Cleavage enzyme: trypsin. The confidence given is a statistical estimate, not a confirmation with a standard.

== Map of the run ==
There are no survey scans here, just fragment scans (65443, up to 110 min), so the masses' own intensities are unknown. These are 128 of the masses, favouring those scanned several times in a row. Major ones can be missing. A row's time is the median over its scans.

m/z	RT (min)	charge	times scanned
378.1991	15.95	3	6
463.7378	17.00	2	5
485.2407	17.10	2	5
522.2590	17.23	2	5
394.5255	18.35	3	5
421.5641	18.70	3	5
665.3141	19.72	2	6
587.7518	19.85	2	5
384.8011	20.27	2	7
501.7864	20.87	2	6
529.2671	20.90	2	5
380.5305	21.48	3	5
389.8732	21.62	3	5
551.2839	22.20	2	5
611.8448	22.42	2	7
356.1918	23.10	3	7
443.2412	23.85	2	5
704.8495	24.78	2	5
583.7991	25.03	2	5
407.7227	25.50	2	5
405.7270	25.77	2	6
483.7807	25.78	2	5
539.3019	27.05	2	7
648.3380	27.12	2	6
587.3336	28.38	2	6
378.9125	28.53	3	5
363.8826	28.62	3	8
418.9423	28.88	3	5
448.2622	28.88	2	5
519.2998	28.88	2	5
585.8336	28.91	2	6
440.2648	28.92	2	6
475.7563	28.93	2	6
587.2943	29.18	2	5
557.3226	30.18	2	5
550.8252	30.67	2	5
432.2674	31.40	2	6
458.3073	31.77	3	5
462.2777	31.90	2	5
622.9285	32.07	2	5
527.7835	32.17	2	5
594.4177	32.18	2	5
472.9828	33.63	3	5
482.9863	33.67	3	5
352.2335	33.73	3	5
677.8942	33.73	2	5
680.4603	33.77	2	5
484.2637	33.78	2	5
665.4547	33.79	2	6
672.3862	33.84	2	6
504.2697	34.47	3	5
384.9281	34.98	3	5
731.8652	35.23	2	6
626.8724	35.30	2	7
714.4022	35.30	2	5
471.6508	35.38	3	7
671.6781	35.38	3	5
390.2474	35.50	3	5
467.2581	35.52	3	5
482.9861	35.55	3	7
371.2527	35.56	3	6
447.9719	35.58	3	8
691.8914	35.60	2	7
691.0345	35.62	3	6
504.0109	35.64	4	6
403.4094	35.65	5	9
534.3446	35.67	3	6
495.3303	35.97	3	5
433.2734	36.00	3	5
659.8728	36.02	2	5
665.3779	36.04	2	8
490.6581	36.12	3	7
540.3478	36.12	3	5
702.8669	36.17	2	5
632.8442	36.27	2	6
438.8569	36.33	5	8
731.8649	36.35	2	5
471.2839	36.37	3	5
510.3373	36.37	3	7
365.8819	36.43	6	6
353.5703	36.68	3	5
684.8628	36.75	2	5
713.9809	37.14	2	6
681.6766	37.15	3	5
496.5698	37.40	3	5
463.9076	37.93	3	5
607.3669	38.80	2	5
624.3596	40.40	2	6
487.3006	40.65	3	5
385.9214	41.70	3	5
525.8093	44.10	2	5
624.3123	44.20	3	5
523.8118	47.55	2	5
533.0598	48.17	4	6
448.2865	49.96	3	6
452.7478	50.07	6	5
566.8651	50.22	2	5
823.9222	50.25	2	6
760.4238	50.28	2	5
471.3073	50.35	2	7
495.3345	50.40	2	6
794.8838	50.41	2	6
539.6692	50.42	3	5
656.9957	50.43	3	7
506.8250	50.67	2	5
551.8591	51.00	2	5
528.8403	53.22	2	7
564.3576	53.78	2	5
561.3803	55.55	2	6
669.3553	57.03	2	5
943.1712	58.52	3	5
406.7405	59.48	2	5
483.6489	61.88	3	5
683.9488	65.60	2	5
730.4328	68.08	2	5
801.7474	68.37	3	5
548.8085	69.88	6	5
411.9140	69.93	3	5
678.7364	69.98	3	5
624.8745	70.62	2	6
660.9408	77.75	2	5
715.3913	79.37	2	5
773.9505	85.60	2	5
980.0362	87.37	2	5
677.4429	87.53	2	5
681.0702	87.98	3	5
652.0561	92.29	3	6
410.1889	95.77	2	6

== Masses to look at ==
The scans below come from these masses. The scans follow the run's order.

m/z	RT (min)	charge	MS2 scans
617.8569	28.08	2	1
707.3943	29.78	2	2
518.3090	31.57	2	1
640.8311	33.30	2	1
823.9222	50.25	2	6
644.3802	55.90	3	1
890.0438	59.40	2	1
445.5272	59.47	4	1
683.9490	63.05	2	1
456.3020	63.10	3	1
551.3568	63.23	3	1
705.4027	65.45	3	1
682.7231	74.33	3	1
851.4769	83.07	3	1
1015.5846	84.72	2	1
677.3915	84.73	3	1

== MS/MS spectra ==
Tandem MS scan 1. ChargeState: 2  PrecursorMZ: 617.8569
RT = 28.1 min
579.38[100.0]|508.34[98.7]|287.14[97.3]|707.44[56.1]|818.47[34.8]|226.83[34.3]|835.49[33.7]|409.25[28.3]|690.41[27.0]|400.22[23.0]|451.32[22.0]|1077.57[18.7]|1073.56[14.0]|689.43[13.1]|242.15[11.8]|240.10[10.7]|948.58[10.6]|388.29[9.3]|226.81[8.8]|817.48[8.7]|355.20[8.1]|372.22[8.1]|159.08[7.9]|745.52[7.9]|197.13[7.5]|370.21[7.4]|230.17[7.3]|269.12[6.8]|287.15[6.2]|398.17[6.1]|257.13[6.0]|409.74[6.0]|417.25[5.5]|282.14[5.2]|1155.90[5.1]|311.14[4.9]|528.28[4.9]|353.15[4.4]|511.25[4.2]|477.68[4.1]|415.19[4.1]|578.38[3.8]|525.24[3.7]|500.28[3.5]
Candidates:
1) TGQIQQAGK[TMTpro]	0.99
Assignments: {"159.08": "b2", "242.15": "int QI", "257.13": "int QQ", "269.12": "b3-H2O", "287.14": "b3", "370.21": "int QIQ", "372.22": "a4", "400.22": "b4", "451.32": "y1", "500.28": "a5", "508.34": "y2", "511.25": "b5-NH3", "528.28": "b5", "579.38": "y3", "689.43": "y4-H2O", "690.41": "y4-NH3", "707.44": "y4", "818.47": "y5-NH3", "835.49": "y5", "948.58": "y6"}

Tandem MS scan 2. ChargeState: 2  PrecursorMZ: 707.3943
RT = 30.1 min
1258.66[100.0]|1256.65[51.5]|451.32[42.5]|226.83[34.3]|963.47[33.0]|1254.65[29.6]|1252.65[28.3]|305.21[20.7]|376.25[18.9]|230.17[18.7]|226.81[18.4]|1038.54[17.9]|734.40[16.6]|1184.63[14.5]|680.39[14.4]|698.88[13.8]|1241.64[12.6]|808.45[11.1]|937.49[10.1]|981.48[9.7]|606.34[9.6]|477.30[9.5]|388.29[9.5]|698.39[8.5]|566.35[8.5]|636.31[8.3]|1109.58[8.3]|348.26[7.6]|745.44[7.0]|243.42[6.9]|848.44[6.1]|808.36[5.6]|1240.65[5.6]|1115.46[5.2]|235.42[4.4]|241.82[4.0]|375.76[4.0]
Candidates:
1) [TMTpro]-ATEQNDK[TMTpro]	0.99
Assignments: {"305.21": "whole tag", "348.26": "a1", "376.25": "b1", "451.32": "y1", "477.30": "b2", "566.35": "y2", "606.34": "b3", "680.39": "y3", "698.39": "precursor-H2O^2", "698.88": "precursor-NH3^2", "734.40": "b4", "808.45": "y4", "848.44": "b5", "937.49": "y5", "963.47": "b6", "1038.54": "y6"}

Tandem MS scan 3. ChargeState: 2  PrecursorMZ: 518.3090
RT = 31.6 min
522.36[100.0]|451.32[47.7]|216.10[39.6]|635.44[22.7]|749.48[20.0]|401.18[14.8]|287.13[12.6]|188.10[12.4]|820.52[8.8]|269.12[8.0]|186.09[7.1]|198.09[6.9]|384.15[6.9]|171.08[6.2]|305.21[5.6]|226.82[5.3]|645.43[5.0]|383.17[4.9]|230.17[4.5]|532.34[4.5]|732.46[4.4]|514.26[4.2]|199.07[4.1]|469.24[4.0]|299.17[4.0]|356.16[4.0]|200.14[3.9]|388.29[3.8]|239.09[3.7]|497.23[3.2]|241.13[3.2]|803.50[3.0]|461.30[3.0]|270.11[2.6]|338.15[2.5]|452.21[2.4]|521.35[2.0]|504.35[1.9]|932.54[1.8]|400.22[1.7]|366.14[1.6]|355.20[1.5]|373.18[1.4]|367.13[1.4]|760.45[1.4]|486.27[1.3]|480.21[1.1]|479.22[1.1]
Candidates:
1) NTANIAK[TMTpro]	0.99
Assignments: {"186.09": "int AN", "188.10": "a2", "198.09": "b2-H2O", "199.07": "b2-NH3", "216.10": "b2", "269.12": "b3-H2O", "270.11": "b3-NH3", "287.13": "b3", "299.17": "int ANI", "305.21": "whole tag", "373.18": "a4", "383.17": "b4-H2O", "384.15": "b4-NH3", "400.22": "int TANI", "401.18": "b4", "451.32": "y1", "486.27": "a5", "497.23": "b5-NH3", "504.35": "y2-H2O", "514.26": "b5", "522.36": "y2", "635.44": "y3", "732.46": "y4-NH3", "749.48": "y4", "803.50": "y5-NH3", "820.52": "y5"}

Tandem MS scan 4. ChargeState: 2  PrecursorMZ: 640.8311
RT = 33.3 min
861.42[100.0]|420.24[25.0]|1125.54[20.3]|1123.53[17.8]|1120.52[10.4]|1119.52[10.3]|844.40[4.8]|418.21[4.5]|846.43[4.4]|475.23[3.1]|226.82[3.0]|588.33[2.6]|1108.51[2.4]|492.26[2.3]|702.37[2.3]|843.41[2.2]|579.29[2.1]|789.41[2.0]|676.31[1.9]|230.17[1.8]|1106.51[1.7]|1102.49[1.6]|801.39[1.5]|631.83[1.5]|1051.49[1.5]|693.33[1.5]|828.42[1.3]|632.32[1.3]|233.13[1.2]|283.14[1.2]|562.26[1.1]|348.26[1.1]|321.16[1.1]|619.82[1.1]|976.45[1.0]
Candidates:
1) [TMTpro]-DPANSGPYR	0.99
Assignments: {"283.14": "int PAN", "321.16": "y2-NH3", "418.21": "y3-NH3", "420.24": "b1", "475.23": "y4-NH3", "492.26": "y4", "562.26": "y5-NH3", "579.29": "y5", "588.33": "b3", "631.83": "precursor-H2O^2", "632.32": "precursor-NH3^2", "676.31": "y6-NH3", "693.33": "y6", "702.37": "b4", "789.41": "b5", "828.42": "b6-H2O", "843.41": "y8-H2O", "844.40": "y8-NH3", "846.43": "b6", "861.42": "y8"}

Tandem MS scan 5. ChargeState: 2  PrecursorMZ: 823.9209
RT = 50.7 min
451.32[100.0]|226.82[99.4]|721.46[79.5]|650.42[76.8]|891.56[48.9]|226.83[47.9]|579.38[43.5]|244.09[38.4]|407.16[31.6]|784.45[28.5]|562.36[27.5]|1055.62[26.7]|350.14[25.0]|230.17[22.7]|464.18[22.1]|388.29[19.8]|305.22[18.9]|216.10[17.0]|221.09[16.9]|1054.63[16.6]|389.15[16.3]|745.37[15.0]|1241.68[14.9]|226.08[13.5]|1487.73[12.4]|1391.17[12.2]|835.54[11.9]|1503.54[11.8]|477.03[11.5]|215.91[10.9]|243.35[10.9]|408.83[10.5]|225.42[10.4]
Candidates:
1) NEYGEYGLAAQK[TMTpro]	0.99
Assignments: {"216.10": "a2", "221.09": "int YG", "226.08": "b2-H2O", "244.09": "b2", "305.22": "whole tag", "350.14": "int EYG", "389.15": "b3-H2O", "407.16": "b3", "451.32": "y1", "464.18": "b4", "562.36": "y2-NH3", "579.38": "y2", "650.42": "y3", "721.46": "y4", "891.56": "y6", "1054.63": "y7"}

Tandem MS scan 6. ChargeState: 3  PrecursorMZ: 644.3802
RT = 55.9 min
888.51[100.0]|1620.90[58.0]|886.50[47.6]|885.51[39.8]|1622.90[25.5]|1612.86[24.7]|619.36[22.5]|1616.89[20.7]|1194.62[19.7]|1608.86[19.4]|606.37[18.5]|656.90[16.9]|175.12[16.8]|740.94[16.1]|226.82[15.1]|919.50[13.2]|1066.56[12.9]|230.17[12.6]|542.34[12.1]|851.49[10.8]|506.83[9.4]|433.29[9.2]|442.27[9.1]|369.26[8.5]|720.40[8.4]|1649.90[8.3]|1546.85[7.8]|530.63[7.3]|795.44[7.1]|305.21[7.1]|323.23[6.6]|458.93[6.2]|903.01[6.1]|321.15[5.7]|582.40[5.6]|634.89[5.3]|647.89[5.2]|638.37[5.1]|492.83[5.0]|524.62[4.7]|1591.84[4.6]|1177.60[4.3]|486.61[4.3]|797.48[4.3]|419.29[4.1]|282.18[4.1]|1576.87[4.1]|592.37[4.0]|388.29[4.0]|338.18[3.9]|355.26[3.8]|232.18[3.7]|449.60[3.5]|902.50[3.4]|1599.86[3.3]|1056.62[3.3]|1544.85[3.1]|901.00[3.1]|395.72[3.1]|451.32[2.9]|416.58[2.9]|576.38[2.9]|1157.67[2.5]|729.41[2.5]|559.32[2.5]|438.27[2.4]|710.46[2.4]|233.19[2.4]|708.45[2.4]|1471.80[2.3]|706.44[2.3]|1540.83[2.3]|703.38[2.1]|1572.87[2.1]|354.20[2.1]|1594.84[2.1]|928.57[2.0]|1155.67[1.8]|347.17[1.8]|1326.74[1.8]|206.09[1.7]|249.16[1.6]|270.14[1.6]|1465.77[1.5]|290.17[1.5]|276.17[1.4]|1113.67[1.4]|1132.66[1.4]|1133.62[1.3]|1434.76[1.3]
Candidates:
1) [TMTpro]-K[TMTpro]QFAQTPALYR	0.99
Assignments: {"175.12": "y1", "270.14": "int TPA", "282.18": "int PAL", "305.21": "whole tag", "321.15": "y2-NH3", "338.18": "y2", "347.17": "int QFA", "369.26": "b1^2", "433.29": "b2^2", "506.83": "b3^2", "542.34": "b4^2", "606.37": "b5^2", "619.36": "y5", "647.89": "b6-H2O^2", "656.90": "b6^2", "703.38": "y6-NH3", "720.40": "y6", "740.94": "b8^2", "797.48": "b9^2", "919.50": "y8", "1066.56": "y9", "1177.60": "y10-NH3", "1194.62": "y10"}

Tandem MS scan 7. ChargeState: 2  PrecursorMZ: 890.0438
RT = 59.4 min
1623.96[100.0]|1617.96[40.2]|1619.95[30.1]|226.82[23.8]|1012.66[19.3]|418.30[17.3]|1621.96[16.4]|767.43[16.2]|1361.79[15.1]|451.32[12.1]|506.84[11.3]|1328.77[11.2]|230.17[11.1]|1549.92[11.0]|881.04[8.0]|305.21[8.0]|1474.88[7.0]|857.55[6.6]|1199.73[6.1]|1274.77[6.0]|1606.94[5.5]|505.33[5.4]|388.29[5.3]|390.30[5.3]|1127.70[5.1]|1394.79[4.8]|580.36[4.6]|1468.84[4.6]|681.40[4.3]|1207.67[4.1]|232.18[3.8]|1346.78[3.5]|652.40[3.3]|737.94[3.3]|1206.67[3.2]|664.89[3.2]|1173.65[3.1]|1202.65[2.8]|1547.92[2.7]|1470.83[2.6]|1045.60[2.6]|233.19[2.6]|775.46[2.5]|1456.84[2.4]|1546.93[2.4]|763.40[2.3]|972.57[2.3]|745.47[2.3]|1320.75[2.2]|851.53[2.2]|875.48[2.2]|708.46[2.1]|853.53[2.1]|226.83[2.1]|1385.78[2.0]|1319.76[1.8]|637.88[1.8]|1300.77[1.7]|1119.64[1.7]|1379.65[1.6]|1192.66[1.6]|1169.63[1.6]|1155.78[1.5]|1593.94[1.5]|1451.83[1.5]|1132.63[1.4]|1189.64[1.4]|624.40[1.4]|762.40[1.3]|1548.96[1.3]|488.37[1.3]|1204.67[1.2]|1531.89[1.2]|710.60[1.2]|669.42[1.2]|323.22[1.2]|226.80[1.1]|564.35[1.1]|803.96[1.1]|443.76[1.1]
Candidates:
1) [TMTpro]-LSFDK[TMTpro]EK[TMTpro]	0.99
Assignments: {"305.21": "whole tag", "390.30": "a1", "418.30": "b1", "451.32": "y1", "505.33": "b2", "564.35": "y4^2", "580.36": "y2", "624.40": "a3", "637.88": "y5^2", "652.40": "b3", "664.89": "b6^2", "681.40": "y6^2", "767.43": "b4", "881.04": "precursor-H2O^2", "1012.66": "y3", "1127.70": "y4", "1199.73": "b5", "1274.77": "y5", "1300.77": "a6", "1328.77": "b6", "1361.79": "y6"}

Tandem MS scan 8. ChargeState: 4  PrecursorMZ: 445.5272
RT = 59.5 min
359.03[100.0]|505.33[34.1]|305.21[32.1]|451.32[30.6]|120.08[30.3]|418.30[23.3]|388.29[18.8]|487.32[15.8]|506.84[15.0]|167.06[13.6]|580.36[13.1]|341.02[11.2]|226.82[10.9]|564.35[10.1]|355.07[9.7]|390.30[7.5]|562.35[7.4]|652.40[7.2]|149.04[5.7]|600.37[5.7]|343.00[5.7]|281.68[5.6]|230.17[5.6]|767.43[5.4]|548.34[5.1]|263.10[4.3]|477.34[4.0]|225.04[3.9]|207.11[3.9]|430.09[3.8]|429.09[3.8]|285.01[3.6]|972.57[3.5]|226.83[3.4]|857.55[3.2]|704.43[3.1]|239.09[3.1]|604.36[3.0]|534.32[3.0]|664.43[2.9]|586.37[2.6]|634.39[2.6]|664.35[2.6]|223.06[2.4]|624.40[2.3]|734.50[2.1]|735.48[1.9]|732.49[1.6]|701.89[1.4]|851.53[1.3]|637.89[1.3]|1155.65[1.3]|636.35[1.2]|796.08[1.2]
The same neutral mass as scan 7, at another charge and at about the same time. Shared peaks include that scan's b1, b2, b3, b4, y1, y2, y4^2 and y5^2.
Candidates:
1) [TMTpro]-LSFDK[TMTpro]EK[TMTpro]	0.99
Assignments: {"120.08": "imm(F)", "263.10": "int FD", "281.68": "y2-H2O^2", "305.21": "whole tag", "390.30": "a1", "418.30": "b1", "451.32": "y1", "477.34": "a2", "487.32": "b2-H2O", "505.33": "b2", "506.84": "y3^2", "548.34": "int DK[TMTpro]", "562.35": "y2-H2O", "564.35": "y4^2", "580.36": "y2", "600.37": "b5^2", "624.40": "a3", "634.39": "b3-H2O", "637.89": "y5^2", "652.40": "b3", "767.43": "b4"}

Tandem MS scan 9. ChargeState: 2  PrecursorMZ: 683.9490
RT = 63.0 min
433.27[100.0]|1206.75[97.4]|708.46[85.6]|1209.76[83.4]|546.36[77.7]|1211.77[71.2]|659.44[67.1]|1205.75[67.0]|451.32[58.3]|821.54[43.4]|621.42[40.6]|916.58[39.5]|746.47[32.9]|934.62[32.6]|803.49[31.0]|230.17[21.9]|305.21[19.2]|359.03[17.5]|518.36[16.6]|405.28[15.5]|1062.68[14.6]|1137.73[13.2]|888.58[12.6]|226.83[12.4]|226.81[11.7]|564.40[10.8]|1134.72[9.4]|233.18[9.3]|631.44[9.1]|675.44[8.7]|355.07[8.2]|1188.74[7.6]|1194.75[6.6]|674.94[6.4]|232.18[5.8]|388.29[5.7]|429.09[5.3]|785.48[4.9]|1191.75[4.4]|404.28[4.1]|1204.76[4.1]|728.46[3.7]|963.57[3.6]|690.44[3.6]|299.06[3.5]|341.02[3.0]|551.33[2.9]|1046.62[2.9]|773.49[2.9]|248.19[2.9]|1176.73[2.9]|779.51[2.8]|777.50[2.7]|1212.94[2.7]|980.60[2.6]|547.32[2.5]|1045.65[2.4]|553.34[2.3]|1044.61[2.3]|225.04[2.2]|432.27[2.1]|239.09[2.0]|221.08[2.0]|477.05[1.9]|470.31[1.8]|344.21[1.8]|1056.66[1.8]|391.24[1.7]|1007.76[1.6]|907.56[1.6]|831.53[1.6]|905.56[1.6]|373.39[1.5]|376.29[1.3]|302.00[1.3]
Candidates:
1) [TMTpro]-QIISGIK[TMTpro]	0.90
Assignments: {"305.21": "whole tag", "405.28": "a1", "433.27": "b1", "451.32": "y1", "518.36": "a2", "546.36": "b2", "564.40": "y2", "621.42": "y3", "631.44": "a3", "659.44": "b3", "674.94": "precursor-H2O^2", "675.44": "precursor-NH3^2", "690.44": "y4-H2O", "708.46": "y4", "728.46": "b4-H2O", "746.47": "b4", "785.48": "b5-H2O", "803.49": "b5", "821.54": "y5", "888.58": "a6", "916.58": "b6", "934.62": "y6"}

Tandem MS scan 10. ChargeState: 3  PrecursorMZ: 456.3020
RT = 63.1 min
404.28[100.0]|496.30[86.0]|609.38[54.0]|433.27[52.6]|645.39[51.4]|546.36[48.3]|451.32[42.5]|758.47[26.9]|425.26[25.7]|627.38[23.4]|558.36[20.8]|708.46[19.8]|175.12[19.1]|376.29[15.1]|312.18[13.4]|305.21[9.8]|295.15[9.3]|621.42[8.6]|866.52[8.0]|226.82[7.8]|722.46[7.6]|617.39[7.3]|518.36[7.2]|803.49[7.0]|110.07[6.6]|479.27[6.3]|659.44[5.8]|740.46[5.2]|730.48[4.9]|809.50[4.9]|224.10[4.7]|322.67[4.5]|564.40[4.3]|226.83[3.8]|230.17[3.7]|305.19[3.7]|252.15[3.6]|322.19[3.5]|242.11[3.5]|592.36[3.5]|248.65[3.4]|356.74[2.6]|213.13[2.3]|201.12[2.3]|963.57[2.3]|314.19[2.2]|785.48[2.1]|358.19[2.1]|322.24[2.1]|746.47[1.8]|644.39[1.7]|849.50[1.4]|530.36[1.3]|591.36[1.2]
The same neutral mass as scan 9, in a different charge state and at about the same time. Recurring here: scan 9's b2, b3, b4, b5, y1, y2, y3 and y4.
Candidates:
1) [TMTpro]-QIISGIK[TMTpro]	0.90
Assignments: {"305.21": "whole tag", "433.27": "b1", "451.32": "y1", "518.36": "a2", "546.36": "b2", "564.40": "y2", "621.42": "y3", "659.44": "b3", "708.46": "y4", "746.47": "b4", "785.48": "b5-H2O", "803.49": "b5"}
Looks chimeric with: [TMTpro]-VPGSLIALHR, charge 3, m/z 456.29; its peaks: y1 175.12, y2 312.18, y3 425.26, y4 496.30, b3 558.36, y5 609.38, b4 645.39, y6 722.46, b5 758.47, y7 809.50, y8 866.52, y9 963.57

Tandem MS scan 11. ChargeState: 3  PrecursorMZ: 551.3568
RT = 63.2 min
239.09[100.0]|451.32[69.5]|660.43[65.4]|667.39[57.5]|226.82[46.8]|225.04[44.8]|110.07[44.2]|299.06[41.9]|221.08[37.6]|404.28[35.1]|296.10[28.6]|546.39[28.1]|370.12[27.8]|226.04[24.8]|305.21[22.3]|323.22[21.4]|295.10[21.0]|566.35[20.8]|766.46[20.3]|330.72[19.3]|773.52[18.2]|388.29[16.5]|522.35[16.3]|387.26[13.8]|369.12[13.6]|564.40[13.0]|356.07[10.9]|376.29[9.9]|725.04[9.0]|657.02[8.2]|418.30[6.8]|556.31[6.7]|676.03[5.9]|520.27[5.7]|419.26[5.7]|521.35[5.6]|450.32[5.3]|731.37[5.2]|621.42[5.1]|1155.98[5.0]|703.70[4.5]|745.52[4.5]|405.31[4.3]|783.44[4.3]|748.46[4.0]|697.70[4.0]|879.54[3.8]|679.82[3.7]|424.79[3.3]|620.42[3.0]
Candidates:
1) K[TMTpro]LNLLVTDK[TMTpro]	0.90
2) [TMTpro]-KLNLLVTDK[TMTpro]	0.05
The peaks do not settle the modification site.
Assignments, assuming the first: {"305.21": "whole tag", "330.72": "b3^2", "387.26": "b4^2", "405.31": "a1", "451.32": "y1", "546.39": "b2", "566.35": "y2", "660.43": "b3", "667.39": "y3", "745.52": "a4", "748.46": "y4-H2O", "766.46": "y4", "773.52": "b4", "879.54": "y5"}

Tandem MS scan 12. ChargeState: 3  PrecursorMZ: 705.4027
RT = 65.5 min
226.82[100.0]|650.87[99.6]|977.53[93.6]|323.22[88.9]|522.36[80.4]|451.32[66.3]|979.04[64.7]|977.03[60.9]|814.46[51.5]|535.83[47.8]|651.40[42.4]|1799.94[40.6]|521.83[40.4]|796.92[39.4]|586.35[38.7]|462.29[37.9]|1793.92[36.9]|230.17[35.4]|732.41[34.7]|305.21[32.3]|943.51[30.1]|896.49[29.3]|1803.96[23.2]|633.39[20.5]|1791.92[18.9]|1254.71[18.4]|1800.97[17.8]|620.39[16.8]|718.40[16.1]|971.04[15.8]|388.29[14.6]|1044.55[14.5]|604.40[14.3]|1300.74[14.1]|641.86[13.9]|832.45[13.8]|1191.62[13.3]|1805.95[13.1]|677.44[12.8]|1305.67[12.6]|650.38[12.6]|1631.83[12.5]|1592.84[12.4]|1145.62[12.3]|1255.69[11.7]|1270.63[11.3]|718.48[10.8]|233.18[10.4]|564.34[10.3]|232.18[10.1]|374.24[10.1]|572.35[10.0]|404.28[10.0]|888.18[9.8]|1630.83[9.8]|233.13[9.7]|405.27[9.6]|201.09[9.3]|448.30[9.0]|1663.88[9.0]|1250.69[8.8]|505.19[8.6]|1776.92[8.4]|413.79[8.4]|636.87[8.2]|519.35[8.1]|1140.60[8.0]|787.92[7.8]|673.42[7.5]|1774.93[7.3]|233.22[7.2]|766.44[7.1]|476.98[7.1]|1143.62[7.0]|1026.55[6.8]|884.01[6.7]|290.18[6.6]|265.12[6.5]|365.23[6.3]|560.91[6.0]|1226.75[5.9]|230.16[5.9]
Candidates:
1) [TMTpro]-ESLSM[Oxidation]K[TMTpro]YEAK[TMTpro]	0.85
Assignments: {"305.21": "whole tag", "451.32": "y1", "522.36": "y2", "633.39": "y3-H2O", "641.86": "b6-H2O^2", "650.87": "b6^2", "651.40": "y3", "732.41": "b7^2", "787.92": "b8-H2O^2", "796.92": "b8^2", "814.46": "y4", "832.45": "b9^2", "1300.74": "b6", "1592.84": "b8", "1663.88": "b9"}

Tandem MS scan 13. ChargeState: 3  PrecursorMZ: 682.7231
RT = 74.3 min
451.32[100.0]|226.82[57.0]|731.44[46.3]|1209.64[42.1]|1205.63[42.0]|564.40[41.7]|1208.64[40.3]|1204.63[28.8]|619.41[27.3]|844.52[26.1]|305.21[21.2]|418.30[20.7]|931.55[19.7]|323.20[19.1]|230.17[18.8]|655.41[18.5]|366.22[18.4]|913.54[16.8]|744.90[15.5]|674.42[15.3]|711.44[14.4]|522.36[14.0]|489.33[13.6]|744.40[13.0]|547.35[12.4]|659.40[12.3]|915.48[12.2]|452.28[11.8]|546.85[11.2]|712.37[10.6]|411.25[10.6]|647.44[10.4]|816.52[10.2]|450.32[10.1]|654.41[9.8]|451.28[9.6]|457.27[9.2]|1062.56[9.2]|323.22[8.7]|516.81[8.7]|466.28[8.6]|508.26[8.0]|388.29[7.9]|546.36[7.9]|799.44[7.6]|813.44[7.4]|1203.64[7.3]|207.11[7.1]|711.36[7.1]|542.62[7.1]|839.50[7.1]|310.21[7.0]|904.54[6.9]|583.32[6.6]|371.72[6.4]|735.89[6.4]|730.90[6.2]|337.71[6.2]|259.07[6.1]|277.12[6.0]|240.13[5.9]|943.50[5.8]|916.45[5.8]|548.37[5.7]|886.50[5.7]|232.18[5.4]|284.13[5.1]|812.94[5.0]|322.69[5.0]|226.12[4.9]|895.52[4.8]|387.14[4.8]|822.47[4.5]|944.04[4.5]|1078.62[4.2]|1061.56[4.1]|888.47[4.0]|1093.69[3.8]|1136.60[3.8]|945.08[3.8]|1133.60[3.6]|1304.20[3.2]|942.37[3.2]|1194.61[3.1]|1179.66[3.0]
Candidates:
1) [TMTpro]-IAGQGLSFEQM[Oxidation]LK[TMTpro]	0.99
Assignments: {"305.21": "whole tag", "418.30": "b1", "451.32": "y1", "489.33": "b2", "546.36": "b3", "564.40": "y2", "647.44": "y3-CH4SO", "674.42": "b4", "711.44": "y3", "731.44": "b5", "816.52": "a6", "822.47": "y4-NH3", "839.50": "y4", "844.52": "b6", "904.54": "y5-CH4SO", "913.54": "b7-H2O", "931.55": "b7", "1078.62": "b8"}

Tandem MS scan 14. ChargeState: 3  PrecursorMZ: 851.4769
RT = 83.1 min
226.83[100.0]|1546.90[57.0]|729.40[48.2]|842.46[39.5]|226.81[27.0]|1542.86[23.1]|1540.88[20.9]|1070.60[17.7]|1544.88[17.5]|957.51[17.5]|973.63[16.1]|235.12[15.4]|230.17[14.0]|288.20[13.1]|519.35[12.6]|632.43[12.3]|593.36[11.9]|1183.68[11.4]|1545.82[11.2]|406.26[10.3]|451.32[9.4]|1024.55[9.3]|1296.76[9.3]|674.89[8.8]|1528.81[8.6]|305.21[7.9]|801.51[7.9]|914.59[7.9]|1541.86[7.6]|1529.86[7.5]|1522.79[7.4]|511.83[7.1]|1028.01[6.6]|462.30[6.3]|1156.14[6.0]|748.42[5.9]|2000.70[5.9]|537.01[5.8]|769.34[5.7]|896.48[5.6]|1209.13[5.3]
Candidates: unknown
Several fragments fit a peptide of similar m/z: [TMTpro]-TLLIIDANLGQAR, charge 2, m/z 851.51; its peaks: b2 519.35, b3 632.43, y7 729.40, y9 957.51, b6 973.63, y10 1070.60, y11 1183.68, y12 1296.76

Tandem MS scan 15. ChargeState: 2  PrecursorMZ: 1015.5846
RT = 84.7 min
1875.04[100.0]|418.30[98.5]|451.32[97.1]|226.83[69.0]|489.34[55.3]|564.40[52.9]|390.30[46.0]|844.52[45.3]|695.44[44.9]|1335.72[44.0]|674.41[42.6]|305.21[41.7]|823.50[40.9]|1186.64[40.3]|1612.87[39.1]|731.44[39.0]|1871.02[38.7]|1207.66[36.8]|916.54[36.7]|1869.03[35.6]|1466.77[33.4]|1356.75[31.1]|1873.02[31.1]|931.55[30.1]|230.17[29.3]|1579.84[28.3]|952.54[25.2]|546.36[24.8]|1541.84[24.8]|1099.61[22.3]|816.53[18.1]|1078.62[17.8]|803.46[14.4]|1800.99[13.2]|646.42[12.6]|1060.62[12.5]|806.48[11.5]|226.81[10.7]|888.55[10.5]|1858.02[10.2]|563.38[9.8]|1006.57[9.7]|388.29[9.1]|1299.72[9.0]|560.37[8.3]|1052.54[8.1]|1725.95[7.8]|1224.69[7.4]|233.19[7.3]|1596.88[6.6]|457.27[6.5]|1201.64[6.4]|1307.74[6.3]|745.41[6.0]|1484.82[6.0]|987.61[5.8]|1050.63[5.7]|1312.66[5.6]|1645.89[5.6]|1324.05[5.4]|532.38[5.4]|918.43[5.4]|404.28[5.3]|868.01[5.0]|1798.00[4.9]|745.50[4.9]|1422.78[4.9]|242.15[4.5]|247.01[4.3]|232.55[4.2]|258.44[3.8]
Relative to scan 13, the neutral mass is about 15.99 Da lighter. Recurring here: that scan's b3, b4, b5, b6, b7, b8, y1 and y2. Shifted by that mass: scan 13's y3 to 695.44, y4 to 823.50.
Candidates:
1) [TMTpro]-IAGQGLSFEQMLK[TMTpro]	0.99
Assignments: {"305.21": "whole tag", "390.30": "a1", "418.30": "b1", "451.32": "y1", "489.34": "b2", "546.36": "b3", "564.40": "y2", "646.42": "a4", "674.41": "b4", "695.44": "y3", "731.44": "b5", "806.48": "y4-NH3", "816.53": "a6", "823.50": "y4", "844.52": "b6", "931.55": "b7", "952.54": "y5", "1006.57": "precursor-H2O^2", "1050.63": "a8", "1060.62": "b8-H2O", "1078.62": "b8", "1099.61": "y6", "1186.64": "y7", "1207.66": "b9", "1299.72": "y8", "1335.72": "b10", "1356.75": "y9", "1466.77": "b11", "1484.82": "y10", "1541.84": "y11", "1579.84": "b12", "1612.87": "y12"}

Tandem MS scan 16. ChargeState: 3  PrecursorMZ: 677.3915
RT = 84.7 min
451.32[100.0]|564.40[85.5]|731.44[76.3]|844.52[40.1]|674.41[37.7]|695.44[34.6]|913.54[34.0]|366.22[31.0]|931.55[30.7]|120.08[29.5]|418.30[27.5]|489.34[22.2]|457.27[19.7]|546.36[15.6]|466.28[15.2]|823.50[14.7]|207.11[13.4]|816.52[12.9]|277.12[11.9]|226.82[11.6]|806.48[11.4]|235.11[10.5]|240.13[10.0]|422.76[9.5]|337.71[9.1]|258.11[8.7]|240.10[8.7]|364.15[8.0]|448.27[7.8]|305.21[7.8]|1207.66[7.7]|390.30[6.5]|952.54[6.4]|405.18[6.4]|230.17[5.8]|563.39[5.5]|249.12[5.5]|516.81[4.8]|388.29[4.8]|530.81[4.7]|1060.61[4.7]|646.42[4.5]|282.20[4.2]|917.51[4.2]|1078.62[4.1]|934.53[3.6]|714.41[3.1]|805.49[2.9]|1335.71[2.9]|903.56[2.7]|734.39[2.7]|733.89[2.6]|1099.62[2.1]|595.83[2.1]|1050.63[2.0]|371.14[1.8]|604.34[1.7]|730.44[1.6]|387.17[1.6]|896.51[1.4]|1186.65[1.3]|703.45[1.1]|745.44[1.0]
The same neutral mass as scan 15, in a different charge state and at about the same time. The peaks in common include that scan's b10, y1, y2, y3, y4, y5, y6 and y7.
Candidates:
1) [TMTpro]-IAGQGLSFEQMLK[TMTpro]	0.99
Assignments: {"120.08": "imm(F)", "207.11": "int SF-CO", "235.11": "int SF", "240.10": "int EQ-H2O", "249.12": "int FE-CO", "258.11": "int EQ", "277.12": "int FE", "305.21": "whole tag", "364.15": "int SFE", "387.17": "int FEQ-H2O", "390.30": "a1", "405.18": "int FEQ", "418.30": "b1", "451.32": "y1", "489.34": "b2", "546.36": "b3", "564.40": "y2", "646.42": "a4", "674.41": "b4", "695.44": "y3", "703.45": "a5", "714.41": "b5-NH3", "731.44": "b5", "805.49": "y4-H2O", "806.48": "y4-NH3", "816.52": "a6", "823.50": "y4", "844.52": "b6", "903.56": "a7", "913.54": "b7-H2O", "931.55": "b7", "934.53": "y5-H2O", "952.54": "y5", "1050.63": "a8", "1060.61": "b8-H2O", "1078.62": "b8", "1099.62": "y6", "1186.65": "y7", "1207.66": "b9", "1335.71": "b10"}

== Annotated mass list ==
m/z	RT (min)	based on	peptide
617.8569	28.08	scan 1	TGQIQQAGK[TMTpro]
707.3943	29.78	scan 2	[TMTpro]-ATEQNDK[TMTpro]
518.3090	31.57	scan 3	NTANIAK[TMTpro]
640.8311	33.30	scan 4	[TMTpro]-DPANSGPYR
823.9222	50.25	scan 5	NEYGEYGLAAQK[TMTpro]
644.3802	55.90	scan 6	[TMTpro]-K[TMTpro]QFAQTPALYR
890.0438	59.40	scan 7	[TMTpro]-LSFDK[TMTpro]EK[TMTpro]
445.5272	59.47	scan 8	[TMTpro]-LSFDK[TMTpro]EK[TMTpro]
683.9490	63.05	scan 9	[TMTpro]-QIISGIK[TMTpro]
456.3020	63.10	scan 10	[TMTpro]-QIISGIK[TMTpro]
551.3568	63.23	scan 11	K[TMTpro]LNLLVTDK[TMTpro] (site uncertain)
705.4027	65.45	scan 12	[TMTpro]-ESLSM[Oxidation]K[TMTpro]YEAK[TMTpro]
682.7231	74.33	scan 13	[TMTpro]-IAGQGLSFEQM[Oxidation]LK[TMTpro]
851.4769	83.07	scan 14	unknown
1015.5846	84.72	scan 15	[TMTpro]-IAGQGLSFEQMLK[TMTpro]
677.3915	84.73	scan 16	[TMTpro]-IAGQGLSFEQMLK[TMTpro]